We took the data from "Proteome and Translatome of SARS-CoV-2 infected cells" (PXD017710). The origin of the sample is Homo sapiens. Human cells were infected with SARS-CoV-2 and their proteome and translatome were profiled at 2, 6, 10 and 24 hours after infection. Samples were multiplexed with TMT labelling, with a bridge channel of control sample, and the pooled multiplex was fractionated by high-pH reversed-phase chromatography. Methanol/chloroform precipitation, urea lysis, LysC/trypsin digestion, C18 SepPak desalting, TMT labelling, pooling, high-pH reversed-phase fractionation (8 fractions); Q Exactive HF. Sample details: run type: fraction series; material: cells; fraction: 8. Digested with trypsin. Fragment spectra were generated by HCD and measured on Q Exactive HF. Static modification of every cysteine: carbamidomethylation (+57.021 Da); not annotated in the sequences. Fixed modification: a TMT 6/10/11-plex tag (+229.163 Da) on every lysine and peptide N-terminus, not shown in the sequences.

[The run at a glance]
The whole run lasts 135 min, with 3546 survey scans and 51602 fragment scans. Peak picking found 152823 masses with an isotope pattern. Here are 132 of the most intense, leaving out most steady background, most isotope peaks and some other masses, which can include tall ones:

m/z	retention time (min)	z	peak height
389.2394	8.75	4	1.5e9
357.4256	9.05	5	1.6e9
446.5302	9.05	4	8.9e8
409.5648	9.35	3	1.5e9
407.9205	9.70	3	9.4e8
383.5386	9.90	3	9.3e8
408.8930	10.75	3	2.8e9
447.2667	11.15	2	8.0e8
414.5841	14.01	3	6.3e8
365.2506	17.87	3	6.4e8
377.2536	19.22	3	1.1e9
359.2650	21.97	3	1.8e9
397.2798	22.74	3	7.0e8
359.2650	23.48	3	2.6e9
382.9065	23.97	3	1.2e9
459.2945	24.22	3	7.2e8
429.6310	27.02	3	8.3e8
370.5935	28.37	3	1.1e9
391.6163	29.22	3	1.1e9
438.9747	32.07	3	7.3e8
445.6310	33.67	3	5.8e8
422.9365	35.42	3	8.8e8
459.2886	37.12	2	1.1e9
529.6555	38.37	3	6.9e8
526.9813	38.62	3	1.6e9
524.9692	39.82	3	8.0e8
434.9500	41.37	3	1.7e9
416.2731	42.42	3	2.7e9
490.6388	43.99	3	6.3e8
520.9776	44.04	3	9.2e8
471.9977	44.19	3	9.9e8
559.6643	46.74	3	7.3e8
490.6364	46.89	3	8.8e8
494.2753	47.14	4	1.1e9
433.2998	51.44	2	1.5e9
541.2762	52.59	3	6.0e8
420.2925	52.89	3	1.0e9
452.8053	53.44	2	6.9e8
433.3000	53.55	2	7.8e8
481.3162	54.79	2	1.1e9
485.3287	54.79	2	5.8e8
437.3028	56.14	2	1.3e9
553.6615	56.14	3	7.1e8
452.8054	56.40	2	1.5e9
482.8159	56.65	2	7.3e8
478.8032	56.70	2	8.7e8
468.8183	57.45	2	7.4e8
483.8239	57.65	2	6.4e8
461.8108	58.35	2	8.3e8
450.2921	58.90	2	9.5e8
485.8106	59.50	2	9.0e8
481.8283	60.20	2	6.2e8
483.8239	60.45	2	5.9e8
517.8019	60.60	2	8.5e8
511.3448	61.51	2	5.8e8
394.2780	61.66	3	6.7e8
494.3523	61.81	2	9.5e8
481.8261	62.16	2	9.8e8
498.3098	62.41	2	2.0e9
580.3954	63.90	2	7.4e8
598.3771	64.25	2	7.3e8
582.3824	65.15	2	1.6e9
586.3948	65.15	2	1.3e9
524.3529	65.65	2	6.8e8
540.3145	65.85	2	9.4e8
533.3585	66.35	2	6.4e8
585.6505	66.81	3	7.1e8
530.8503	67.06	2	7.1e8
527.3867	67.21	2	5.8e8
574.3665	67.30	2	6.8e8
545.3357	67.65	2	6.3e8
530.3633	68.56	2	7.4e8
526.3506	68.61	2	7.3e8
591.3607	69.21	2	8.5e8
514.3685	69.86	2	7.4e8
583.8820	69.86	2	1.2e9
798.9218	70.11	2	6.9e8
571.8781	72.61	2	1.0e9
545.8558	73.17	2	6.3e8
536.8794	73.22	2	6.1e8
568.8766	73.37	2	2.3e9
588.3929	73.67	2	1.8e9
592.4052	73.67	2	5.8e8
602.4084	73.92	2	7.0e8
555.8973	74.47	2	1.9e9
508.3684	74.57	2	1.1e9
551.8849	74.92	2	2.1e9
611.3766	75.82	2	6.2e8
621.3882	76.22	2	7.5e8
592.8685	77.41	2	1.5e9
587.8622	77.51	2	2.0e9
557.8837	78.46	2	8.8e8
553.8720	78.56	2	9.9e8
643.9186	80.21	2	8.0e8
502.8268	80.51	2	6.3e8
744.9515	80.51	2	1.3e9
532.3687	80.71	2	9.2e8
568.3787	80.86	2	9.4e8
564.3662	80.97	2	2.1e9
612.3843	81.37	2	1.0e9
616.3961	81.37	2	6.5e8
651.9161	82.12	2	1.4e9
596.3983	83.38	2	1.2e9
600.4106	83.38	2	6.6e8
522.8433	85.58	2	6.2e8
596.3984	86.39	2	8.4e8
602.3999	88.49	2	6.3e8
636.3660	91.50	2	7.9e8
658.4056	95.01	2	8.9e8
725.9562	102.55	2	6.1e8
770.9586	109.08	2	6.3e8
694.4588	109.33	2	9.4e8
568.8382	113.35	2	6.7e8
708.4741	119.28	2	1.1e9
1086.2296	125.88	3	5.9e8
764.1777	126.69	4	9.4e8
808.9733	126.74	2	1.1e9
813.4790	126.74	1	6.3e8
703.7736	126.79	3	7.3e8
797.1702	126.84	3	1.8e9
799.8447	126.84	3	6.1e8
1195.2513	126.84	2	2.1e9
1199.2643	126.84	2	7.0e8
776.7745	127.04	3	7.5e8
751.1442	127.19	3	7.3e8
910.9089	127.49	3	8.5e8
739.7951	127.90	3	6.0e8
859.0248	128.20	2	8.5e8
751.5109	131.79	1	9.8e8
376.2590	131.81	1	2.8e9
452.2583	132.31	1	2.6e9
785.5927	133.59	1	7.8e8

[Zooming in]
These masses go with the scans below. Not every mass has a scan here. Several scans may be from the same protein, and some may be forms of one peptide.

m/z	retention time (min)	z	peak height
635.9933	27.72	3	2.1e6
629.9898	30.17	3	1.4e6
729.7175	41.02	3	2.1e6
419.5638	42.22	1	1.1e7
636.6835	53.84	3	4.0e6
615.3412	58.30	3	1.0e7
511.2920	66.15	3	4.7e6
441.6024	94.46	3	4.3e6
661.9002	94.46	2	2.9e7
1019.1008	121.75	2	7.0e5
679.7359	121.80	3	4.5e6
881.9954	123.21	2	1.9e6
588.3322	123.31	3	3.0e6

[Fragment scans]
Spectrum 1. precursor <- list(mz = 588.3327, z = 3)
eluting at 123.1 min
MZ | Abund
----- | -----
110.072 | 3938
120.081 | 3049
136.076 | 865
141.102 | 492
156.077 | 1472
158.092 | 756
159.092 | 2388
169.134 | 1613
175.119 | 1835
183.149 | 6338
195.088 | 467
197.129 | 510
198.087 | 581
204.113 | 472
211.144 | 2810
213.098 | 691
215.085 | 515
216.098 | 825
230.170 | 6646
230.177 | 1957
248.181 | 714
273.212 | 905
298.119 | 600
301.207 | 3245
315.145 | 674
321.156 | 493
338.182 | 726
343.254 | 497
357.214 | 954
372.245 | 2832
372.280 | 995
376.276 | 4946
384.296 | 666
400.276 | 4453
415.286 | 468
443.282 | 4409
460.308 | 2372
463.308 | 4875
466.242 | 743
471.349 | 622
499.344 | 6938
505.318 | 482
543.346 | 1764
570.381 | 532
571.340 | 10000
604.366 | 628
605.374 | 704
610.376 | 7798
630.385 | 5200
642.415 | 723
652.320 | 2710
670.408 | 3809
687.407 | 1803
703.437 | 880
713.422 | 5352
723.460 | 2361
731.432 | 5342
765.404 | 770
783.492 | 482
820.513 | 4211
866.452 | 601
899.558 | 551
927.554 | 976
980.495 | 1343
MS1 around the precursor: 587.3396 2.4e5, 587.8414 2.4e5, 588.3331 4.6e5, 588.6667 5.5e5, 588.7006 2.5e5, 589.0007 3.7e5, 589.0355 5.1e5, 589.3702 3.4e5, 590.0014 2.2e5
Fragment assignments: y1 +R (175.119); y2 +Y (338.182); y3 +Q (466.242); y4 +W (652.320); y5 +L (765.404); y6 +T (866.452); y7 +N (980.495); b1 +A (301.207); b2 +A (372.245); b3 +A (443.282); b4 +Q (571.340); b5 +V (670.408); b6 +L (783.492); y1-NH3 (158.092); y2-NH3 (321.156); a1 (273.212); a3 (415.286); a4 (543.346); a5 (642.415); imm(Y) (136.076); imm(W) (159.092); intact tag (230.170)
Likeliest peptide: AAAQVLNTLWQYR
Confidence in the match: 0.99
Source protein: Plakophilin-4 (PKP4, Q99569)

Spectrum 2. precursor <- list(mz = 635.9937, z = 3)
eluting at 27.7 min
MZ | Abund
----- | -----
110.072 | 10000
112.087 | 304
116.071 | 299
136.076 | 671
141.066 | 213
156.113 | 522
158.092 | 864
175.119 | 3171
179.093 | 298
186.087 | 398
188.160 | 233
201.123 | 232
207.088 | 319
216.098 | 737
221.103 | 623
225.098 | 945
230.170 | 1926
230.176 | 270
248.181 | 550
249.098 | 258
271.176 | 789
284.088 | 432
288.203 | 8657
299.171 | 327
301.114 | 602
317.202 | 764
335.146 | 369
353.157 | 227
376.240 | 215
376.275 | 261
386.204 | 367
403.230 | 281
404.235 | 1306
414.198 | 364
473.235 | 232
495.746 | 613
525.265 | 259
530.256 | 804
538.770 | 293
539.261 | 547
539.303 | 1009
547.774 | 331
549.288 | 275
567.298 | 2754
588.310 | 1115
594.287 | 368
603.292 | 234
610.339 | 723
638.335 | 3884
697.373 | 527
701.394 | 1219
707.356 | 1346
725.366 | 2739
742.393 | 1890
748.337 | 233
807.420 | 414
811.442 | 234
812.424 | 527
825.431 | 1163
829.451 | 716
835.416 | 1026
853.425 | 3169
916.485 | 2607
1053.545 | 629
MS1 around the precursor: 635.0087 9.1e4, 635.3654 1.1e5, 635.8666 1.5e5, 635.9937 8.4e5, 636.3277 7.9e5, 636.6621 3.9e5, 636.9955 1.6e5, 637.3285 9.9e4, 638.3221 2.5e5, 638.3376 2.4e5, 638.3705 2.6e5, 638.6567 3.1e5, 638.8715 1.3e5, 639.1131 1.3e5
Fragment assignments: y1 +R (175.119); y2 +L (288.203); y3 +D (403.230); y5 +GQ (588.310); y6 +L (701.394); y7 +Q (829.451); y8 +S (916.485); y9 +H (1053.545); b1 +S (317.202); b2 +S (404.235); b3 +Y (567.298); b4 +A (638.335); b5 +S (725.366); b6 +Q (853.425); b7^2 +H (495.746); b8^2 +S (539.261); b9^2 +Q (603.292); y1-NH3 (158.092); y2-NH3 (271.176); y3-NH3 (386.204); y7-H2O (811.442); y7-NH3 (812.424); b3-H2O (549.288); b5-H2O (707.356); b6-H2O (835.416); b8-H2O^2 (530.256); b9-H2O^2 (594.287); a2 (376.240); a3 (539.303); a4 (610.339); a5 (697.373); a6 (825.431); internal GQ (186.087); internal HS-H2O (207.088); internal SQ (216.098); internal HS (225.098); internal QLG (299.171); internal GQD (301.114); internal SQH-H2O (335.146); internal SQH (353.157); internal LGQD (414.198); imm(H) (110.072); imm(R-NH3) (112.087); imm(Y) (136.076); intact tag (230.170)
Likeliest peptide: SSYASQHSQLGQDLR
Confidence in the match: 0.99
Source protein: Plakophilin-4 (PKP4, Q99569)

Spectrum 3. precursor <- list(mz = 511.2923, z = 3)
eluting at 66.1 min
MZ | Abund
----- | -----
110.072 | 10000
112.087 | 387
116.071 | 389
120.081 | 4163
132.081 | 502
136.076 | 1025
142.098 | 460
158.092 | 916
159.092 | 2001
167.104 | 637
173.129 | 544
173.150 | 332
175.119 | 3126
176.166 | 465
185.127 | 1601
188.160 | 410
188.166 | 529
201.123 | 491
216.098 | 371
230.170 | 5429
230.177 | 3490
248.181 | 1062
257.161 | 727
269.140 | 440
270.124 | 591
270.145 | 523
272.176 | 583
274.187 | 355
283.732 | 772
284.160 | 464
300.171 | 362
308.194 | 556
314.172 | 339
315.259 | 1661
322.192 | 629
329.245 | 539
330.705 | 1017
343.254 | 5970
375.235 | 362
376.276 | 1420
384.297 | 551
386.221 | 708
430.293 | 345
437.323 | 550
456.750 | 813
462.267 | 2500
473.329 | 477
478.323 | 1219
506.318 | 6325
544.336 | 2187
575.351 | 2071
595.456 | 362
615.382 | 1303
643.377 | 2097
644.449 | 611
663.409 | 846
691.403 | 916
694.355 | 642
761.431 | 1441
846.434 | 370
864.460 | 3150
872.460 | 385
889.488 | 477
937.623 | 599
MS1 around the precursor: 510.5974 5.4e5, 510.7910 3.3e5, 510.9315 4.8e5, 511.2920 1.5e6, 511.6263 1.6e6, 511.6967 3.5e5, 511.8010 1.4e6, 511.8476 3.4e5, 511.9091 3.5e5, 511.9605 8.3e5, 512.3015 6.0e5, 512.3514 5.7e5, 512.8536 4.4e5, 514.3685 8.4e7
Fragment assignments: y1 +R (175.119); y2 +V (274.187); y3 +T (375.235); y4 +S (462.267); y5 +L (575.351); y6 +W (761.431); y7 +Q (889.488); b1 +L (343.254); b2 +Y (506.318); b3 +H (643.377); b3^2 (322.192); b4^2 +Q (386.221); y1-NH3 (158.092); y2-NH3 (257.161); y7-NH3 (872.460); a1 (315.259); a2 (478.323); a3 (615.382); internal LS-CO (173.129); internal LS (201.123); internal WL-CO (272.176); internal WL (300.171); imm(H) (110.072); imm(R-NH3) (112.087); imm(Y) (136.076); imm(W) (159.092); intact tag (230.170)
Likeliest peptide: LYHQWLSTVR
Confidence in the match: 0.99
Source protein: DENN domain-containing protein 1A (DENND1A, Q8TEH3)

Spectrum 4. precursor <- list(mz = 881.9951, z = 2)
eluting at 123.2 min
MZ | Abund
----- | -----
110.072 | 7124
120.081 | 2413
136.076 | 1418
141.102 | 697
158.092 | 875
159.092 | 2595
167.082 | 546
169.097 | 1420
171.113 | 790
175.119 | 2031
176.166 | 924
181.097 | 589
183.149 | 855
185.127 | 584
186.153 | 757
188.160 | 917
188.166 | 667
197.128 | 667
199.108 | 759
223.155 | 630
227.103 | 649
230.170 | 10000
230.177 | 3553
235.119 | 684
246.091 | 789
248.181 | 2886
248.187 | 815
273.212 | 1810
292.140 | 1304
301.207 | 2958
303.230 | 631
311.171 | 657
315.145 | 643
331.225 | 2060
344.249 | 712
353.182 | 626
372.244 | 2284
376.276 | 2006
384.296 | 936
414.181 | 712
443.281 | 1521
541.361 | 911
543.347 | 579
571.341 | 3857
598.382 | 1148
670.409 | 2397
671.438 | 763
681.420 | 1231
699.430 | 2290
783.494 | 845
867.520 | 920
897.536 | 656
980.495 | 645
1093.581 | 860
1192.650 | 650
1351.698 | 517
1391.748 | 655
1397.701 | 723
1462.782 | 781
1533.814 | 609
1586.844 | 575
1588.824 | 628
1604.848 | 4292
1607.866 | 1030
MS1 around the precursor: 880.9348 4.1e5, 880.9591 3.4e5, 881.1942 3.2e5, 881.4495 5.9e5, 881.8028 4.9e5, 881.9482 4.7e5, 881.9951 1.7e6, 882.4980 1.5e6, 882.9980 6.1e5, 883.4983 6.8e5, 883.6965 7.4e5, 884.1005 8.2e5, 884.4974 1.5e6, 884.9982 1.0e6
The same neutral mass as scan 1, at another charge and at about the same time. Shared peaks include that scan's b1, b2, b3, b4, b5, b6, y1 and y7.
Fragment assignments: y1 +R (175.119); y7 (980.495); y8 +L (1093.581); y9 +V (1192.650); y11 +AQ (1391.748); y12 +A (1462.782); b1 +A (301.207); b2 +A (372.244); b3 +A (443.281); b4 +Q (571.341); b5 +V (670.409); b6 +L (783.494); b7 +N (897.536); y1-NH3 (158.092); a1 (273.212); a2 (344.249); a4 (543.347); imm(Y) (136.076); imm(W) (159.092); intact tag (230.170)
Likeliest peptide: AAAQVLNTLWQYR
Confidence in the match: 0.99
Source protein: Plakophilin-4 (PKP4, Q99569)

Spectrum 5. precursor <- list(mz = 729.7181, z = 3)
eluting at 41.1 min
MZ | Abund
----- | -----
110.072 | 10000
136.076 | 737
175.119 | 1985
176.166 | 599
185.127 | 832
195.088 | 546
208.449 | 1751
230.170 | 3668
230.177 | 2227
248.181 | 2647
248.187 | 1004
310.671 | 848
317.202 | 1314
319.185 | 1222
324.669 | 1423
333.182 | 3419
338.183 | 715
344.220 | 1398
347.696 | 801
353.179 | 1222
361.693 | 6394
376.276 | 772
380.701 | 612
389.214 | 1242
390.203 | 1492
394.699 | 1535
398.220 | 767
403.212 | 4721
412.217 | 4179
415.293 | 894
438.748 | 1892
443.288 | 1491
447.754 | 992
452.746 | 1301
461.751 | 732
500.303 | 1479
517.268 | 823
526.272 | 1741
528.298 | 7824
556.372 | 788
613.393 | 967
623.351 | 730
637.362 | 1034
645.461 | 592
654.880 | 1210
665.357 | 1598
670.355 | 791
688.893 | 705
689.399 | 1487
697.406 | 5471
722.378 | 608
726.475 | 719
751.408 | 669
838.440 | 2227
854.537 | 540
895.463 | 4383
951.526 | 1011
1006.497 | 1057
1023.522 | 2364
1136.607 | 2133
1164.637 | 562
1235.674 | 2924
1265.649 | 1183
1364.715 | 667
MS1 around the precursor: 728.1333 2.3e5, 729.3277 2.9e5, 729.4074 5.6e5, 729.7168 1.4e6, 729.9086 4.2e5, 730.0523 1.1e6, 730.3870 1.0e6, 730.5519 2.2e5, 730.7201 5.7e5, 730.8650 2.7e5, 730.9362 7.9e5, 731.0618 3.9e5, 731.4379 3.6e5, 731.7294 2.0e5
Fragment assignments: y1 +R (175.119); y2 +Y (338.183); y5 +TAL (623.351); y6 +Q (751.408); y7 +S (838.440); y8 +G (895.463); y9 +Q (1023.522); y10 +L (1136.607); y11 +E (1265.649); y12 +V (1364.715); b1 +S (317.202); b3 +PN (528.298); b4 +H (665.357); b4^2 (333.182); b5 +G (722.378); b5^2 (361.693); b6^2 +T (412.217); b7^2 +V (461.751); b8^2 +E (526.272); y9-NH3 (1006.497); b4-NH3^2 (324.669); b5-NH3^2 (353.179); b6-H2O^2 (403.212); b7-H2O^2 (452.746); b8-H2O^2 (517.268); a3 (500.303); a4 (637.362); internal AL (185.127); internal HG (195.088); imm(H) (110.072); imm(Y) (136.076); intact tag (230.170)
Likeliest peptide: SPNHGTVELQGSQTALYR
Confidence in the match: 0.99
Source protein: Plakophilin-4 (PKP4, Q99569)

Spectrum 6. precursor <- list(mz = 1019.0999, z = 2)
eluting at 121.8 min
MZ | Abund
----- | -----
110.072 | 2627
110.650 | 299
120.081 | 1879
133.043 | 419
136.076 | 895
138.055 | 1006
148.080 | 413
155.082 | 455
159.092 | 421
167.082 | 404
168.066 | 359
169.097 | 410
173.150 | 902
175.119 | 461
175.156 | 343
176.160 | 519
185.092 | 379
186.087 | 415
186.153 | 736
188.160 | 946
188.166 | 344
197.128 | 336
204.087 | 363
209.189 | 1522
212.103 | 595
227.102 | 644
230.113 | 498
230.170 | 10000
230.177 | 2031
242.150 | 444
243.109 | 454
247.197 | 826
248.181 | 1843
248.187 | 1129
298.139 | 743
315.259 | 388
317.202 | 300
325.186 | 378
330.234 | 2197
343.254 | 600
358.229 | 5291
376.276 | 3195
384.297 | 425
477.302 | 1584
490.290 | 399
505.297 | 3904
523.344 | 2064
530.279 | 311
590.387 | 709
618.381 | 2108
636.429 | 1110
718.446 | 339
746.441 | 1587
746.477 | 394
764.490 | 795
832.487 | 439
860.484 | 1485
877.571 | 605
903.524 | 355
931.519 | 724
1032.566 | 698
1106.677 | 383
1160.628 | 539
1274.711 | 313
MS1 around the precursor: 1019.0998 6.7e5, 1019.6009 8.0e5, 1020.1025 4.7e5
Fragment assignments: y1 +K (376.276); y2 +F (523.344); y3 +L (636.429); y4 +Q (764.490); y5 +L (877.571); y7 +TQ (1106.677); b1 +Q (358.229); b2 +F (505.297); b3 +L (618.381); b4 +Q (746.441); b5 +N (860.484); b6 +A (931.519); b7 +T (1032.566); b8 +Q (1160.628); y4-H2O (746.477); a1 (330.234); a2 (477.302); a3 (590.387); a4 (718.446); a5 (832.487); a6 (903.524); internal NA (186.087); internal TQ-H2O (212.103); internal TQ (230.113); internal LQ (242.150); internal QN (243.109); imm(F) (120.081); intact tag (230.170)
Likeliest peptide: QFLQNATQLQLFK
Confidence in the match: 0.99
Source protein: DENN domain-containing protein 1A (DENND1A, Q8TEH3)

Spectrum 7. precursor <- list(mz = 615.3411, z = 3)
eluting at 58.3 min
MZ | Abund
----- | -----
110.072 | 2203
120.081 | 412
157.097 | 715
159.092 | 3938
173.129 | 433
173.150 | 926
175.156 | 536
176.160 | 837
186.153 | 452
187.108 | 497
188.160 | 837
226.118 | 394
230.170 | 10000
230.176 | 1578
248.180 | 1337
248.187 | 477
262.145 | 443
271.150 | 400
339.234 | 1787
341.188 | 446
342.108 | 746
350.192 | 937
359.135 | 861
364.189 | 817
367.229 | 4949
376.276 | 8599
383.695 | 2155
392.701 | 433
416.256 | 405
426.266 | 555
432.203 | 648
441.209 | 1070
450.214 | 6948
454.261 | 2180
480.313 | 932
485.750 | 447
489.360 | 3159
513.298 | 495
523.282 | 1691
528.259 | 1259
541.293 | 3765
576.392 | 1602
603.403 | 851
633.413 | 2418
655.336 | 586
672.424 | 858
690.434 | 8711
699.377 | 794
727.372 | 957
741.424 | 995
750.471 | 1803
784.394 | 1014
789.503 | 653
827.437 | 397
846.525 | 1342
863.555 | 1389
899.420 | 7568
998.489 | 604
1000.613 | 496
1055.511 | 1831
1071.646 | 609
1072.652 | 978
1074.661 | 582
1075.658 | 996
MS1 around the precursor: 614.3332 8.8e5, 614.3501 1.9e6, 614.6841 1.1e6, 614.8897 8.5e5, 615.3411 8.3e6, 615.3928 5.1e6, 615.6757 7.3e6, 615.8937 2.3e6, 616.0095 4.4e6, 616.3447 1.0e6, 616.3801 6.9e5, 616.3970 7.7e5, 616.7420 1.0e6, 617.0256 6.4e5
Fragment assignments: y1 +K (376.276); y2 +L (489.360); y3 +S (576.392); y4 +G (633.413); y5 +G (690.434); y6 +V (789.503); y7 +G (846.525); b1 +H (367.229); b2 +S (454.261); b3 +S (541.293); b3^2 (271.150); b4 +W (727.372); b4^2 (364.189); b5 +G (784.394); b5^2 (392.701); b6 +D (899.420); b6^2 (450.214); b7 +V (998.489); b8 +G (1055.511); b8^2 (528.259); y5-H2O (672.424); b3-H2O (523.282); b3-H2O^2 (262.145); b5-H2O^2 (383.695); b6-H2O^2 (441.209); a1 (339.234); a2 (426.266); a3 (513.298); a4 (699.377); internal VG (157.097); internal WGD (359.135); imm(H) (110.072); imm(W) (159.092); intact tag (230.170)
Likeliest peptide: HSSWGDVGVGGSLK
Confidence in the match: 0.99
Source protein: Starch-binding domain-containing protein 1 (STBD1, O95210)

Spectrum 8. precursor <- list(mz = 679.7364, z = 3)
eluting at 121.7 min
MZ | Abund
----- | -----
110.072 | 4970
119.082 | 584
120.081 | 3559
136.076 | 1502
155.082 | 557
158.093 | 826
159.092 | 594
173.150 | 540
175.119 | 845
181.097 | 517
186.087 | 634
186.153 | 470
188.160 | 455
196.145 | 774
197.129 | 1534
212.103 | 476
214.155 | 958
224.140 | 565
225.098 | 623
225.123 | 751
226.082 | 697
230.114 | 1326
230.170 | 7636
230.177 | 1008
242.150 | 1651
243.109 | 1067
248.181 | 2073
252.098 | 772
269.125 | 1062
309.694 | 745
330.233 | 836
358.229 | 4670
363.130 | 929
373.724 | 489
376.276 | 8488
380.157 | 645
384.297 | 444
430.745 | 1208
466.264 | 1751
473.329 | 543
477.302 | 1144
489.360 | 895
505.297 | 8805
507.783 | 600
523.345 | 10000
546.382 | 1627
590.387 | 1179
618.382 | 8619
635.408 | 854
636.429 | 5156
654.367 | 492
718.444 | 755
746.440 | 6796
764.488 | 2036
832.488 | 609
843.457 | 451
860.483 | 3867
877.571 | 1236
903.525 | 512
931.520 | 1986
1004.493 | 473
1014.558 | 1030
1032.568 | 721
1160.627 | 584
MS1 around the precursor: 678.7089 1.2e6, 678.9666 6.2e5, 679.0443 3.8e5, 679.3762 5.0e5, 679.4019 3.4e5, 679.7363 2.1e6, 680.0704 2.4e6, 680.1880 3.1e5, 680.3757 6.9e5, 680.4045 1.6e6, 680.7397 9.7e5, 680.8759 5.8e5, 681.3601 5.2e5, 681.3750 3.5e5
Same neutral mass as scan 6, at another charge and at about the same time. Recurring here: that scan's b6, b7, b8, y1, y2, y3, y4 and y5.
Fragment assignments: y1 +K (376.276); y2 +F (523.345); y3 +L (636.429); y4 +Q (764.488); y5 +L (877.571); b1 +Q (358.229); b2 +F (505.297); b3 +L (618.382); b4 +Q (746.440); b5 +N (860.483); b6 +A (931.520); b7 +T (1032.568); b8 +Q (1160.627); b5-NH3 (843.457); b7-H2O (1014.558); a1 (330.233); a2 (477.302); a3 (590.387); a4 (718.444); a5 (832.488); a6 (903.525); internal NA-CO (158.093); internal NA (186.087); internal TQ-H2O (212.103); internal LQ-CO (214.155); internal TQ (230.114); internal LQ (242.150); internal QN (243.109); imm(F) (120.081); intact tag (230.170)
Likeliest peptide: QFLQNATQLQLFK
Confidence in the match: 0.99
Source protein: DENN domain-containing protein 1A (DENND1A, Q8TEH3)

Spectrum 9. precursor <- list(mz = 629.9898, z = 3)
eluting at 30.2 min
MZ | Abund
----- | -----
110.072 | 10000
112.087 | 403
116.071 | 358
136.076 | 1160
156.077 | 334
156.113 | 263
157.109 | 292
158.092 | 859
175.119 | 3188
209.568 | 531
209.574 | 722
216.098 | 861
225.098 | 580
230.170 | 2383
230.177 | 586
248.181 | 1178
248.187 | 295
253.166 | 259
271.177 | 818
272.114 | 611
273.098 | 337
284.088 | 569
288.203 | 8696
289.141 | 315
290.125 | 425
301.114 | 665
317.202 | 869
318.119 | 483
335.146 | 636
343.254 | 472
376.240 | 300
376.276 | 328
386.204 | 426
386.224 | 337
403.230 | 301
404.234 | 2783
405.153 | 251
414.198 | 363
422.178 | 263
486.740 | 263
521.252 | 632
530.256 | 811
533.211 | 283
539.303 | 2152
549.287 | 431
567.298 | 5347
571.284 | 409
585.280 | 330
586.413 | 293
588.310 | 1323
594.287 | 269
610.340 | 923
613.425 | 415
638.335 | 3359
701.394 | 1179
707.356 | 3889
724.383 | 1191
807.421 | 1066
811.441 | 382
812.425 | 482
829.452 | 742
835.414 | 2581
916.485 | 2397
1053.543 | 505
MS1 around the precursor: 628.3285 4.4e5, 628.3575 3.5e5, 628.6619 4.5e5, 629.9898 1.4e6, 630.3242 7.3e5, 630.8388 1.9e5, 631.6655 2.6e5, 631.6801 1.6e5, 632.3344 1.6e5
Relative to scan 2, the neutral mass is about 18.01 Da lighter. The peaks in common include that scan's y1, y2, y3, y5, y6, y7, y8 and y9. Moved by the same mass, divided by the ion's charge: that scan's b5 to 707.356, b6 to 835.414, b7^2 to 486.740, b8^2 to 530.256, b9^2 to 594.287.
Fragment assignments: y1 +R (175.119); y2 +L (288.203); y3 +D (403.230); y5 +GQ (588.310); y6 +L (701.394); y7 +Q (829.452); y8 +S (916.485); y9 +H (1053.543); b1 +S (317.202); b2 +S (404.234); b3 +Y (567.298); b4 +A (638.335); b5 +S[-18.0106] (707.356); b6 +Q (835.414); b7^2 +H (486.740); b8^2 +S (530.256); b9^2 +Q (594.287); y1-H2O (157.109); y1-NH3 (158.092); y2-NH3 (271.177); y3-NH3 (386.204); y5-NH3 (571.284); y7-H2O (811.441); y7-NH3 (812.425); b2-H2O (386.224); b3-H2O (549.287); b8-H2O^2 (521.252); b9-H2O^2 (585.280); a2 (376.240); a3 (539.303); a4 (610.340); a6 (807.421); internal SQ (216.098); internal HS (225.098); internal GQD (301.114); internal S[-18.0106]QH (335.146); internal LGQD (414.198); internal S[-18.0106]QHS (422.178); imm(H) (110.072); imm(R-NH3) (112.087); imm(Y) (136.076); intact tag (230.170)
Likeliest peptide: SSYAS[-18.0106]QHSQLGQDLR
Confidence in the match: 0.90
Source protein: Plakophilin-4 (PKP4, Q99569)

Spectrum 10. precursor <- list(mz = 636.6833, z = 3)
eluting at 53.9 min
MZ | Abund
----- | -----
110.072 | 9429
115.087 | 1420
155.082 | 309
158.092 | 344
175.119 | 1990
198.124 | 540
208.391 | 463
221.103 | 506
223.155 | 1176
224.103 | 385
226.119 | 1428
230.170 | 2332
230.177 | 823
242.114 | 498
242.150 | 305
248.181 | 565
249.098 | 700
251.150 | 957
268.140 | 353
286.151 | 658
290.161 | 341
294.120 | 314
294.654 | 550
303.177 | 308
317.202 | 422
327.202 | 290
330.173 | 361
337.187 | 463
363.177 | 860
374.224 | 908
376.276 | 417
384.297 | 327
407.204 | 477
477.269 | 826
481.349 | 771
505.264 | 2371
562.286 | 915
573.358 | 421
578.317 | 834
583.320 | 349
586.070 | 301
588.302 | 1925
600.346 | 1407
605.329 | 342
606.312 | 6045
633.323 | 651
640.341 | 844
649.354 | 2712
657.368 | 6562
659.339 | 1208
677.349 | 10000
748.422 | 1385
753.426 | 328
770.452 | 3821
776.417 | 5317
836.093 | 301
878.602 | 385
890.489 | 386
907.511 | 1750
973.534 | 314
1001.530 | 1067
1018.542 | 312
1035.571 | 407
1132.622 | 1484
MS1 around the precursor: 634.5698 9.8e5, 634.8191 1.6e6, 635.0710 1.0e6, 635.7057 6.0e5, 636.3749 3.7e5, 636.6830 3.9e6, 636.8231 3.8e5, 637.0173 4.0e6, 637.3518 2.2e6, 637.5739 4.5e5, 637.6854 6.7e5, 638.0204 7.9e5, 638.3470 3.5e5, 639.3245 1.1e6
Fragment assignments: y1 +R (175.119); y2 +Q (303.177); y5 +PSL (600.346); y6 +G (657.368); y7 +L (770.452); y8 +H (907.511); y9 +Q (1035.571); y10 +P (1132.622); b1 +S (317.202); b2 +G (374.224); b3 +M (505.264); b4 +T (606.312); b5 +A (677.349); b6 +V (776.417); b8 +PQ (1001.530); y1-NH3 (158.092); y2-NH3 (286.151); y5-NH3 (583.320); y6-NH3 (640.341); y7-NH3 (753.426); y8-NH3 (890.489); y9-NH3 (1018.542); b4-H2O (588.302); b5-H2O (659.339); a3 (477.269); a4 (578.317); a5 (649.354); a6 (748.422); a8 (973.534); internal GP (155.082); internal PQ-CO (198.124); internal HL-CO (223.155); internal GPS-H2O (224.103); internal PQ (226.119); internal GPS (242.114); internal LQ (242.150); internal HL (251.150); internal PQH (363.177); imm(H) (110.072); intact tag (230.170)
Likeliest peptide: SGMTAVPQHLGPSLQR
Confidence in the match: 0.99
Source protein: Plakophilin-4 (PKP4, Q99569)

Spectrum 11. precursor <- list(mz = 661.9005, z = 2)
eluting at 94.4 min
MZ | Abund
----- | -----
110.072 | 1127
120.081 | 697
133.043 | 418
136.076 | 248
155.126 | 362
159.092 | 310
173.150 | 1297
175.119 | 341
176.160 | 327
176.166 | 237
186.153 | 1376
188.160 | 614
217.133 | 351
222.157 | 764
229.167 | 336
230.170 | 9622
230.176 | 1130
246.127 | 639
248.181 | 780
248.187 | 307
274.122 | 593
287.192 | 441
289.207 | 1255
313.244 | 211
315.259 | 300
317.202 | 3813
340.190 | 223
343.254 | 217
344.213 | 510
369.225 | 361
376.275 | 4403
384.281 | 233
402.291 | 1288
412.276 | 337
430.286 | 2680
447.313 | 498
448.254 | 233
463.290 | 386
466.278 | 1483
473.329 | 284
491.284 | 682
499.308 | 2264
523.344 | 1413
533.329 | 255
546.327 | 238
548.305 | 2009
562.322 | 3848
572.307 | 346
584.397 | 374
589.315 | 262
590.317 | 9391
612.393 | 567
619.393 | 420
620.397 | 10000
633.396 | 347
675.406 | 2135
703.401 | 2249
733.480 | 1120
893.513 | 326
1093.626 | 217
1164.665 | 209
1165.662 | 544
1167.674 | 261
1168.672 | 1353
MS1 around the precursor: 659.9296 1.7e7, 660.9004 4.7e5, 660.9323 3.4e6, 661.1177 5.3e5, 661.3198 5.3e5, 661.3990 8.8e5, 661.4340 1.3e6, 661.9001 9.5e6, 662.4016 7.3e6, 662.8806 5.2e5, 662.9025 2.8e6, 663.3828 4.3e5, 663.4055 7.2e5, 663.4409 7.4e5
Fragment assignments: y1 +K (376.275); y2 +F (523.344); y3 +P (620.397); y4 +I (733.480); y5 +C (893.513); b1 +S (317.202); b2 +L (430.286); b3 +C (590.317); b4 +I (703.401); b2-H2O (412.276); b3-H2O (572.307); a1 (289.207); a2 (402.291); a3 (562.322); a4 (675.406); internal LC-CO (246.127); internal LC (274.122); imm(F) (120.081); imm(C(cam)) (133.043); intact tag (230.170)
Likeliest peptide: SLCIPFK
Confidence in the match: 0.85

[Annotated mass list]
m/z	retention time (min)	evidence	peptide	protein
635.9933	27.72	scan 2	SSYASQHSQLGQDLR	PKP4
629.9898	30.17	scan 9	SSYAS[-18.0106]QHSQLGQDLR	PKP4
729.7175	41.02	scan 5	SPNHGTVELQGSQTALYR	PKP4
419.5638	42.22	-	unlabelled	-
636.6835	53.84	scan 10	SGMTAVPQHLGPSLQR	PKP4
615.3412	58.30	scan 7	HSSWGDVGVGGSLK	STBD1
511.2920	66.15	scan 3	LYHQWLSTVR	DENND1A
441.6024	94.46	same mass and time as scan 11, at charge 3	SLCIPFK	-
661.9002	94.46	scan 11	SLCIPFK	-
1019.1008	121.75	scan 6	QFLQNATQLQLFK	DENND1A
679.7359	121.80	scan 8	QFLQNATQLQLFK	DENND1A
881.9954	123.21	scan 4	AAAQVLNTLWQYR	PKP4
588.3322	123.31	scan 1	AAAQVLNTLWQYR	PKP4

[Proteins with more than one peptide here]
- Scans 1, 2, 4, 5, 9 and 10: 4 peptides of Plakophilin-4 (PKP4, Q99569). These scans cover residues 341-356, 388-402, 427-444 and 983-995 of its 1192 residues.
- Scans 3, 6 and 8: 2 peptides of DENN domain-containing protein 1A (DENND1A, Q8TEH3). These scans cover residues 353-365 and 400-409 of its 1009 residues.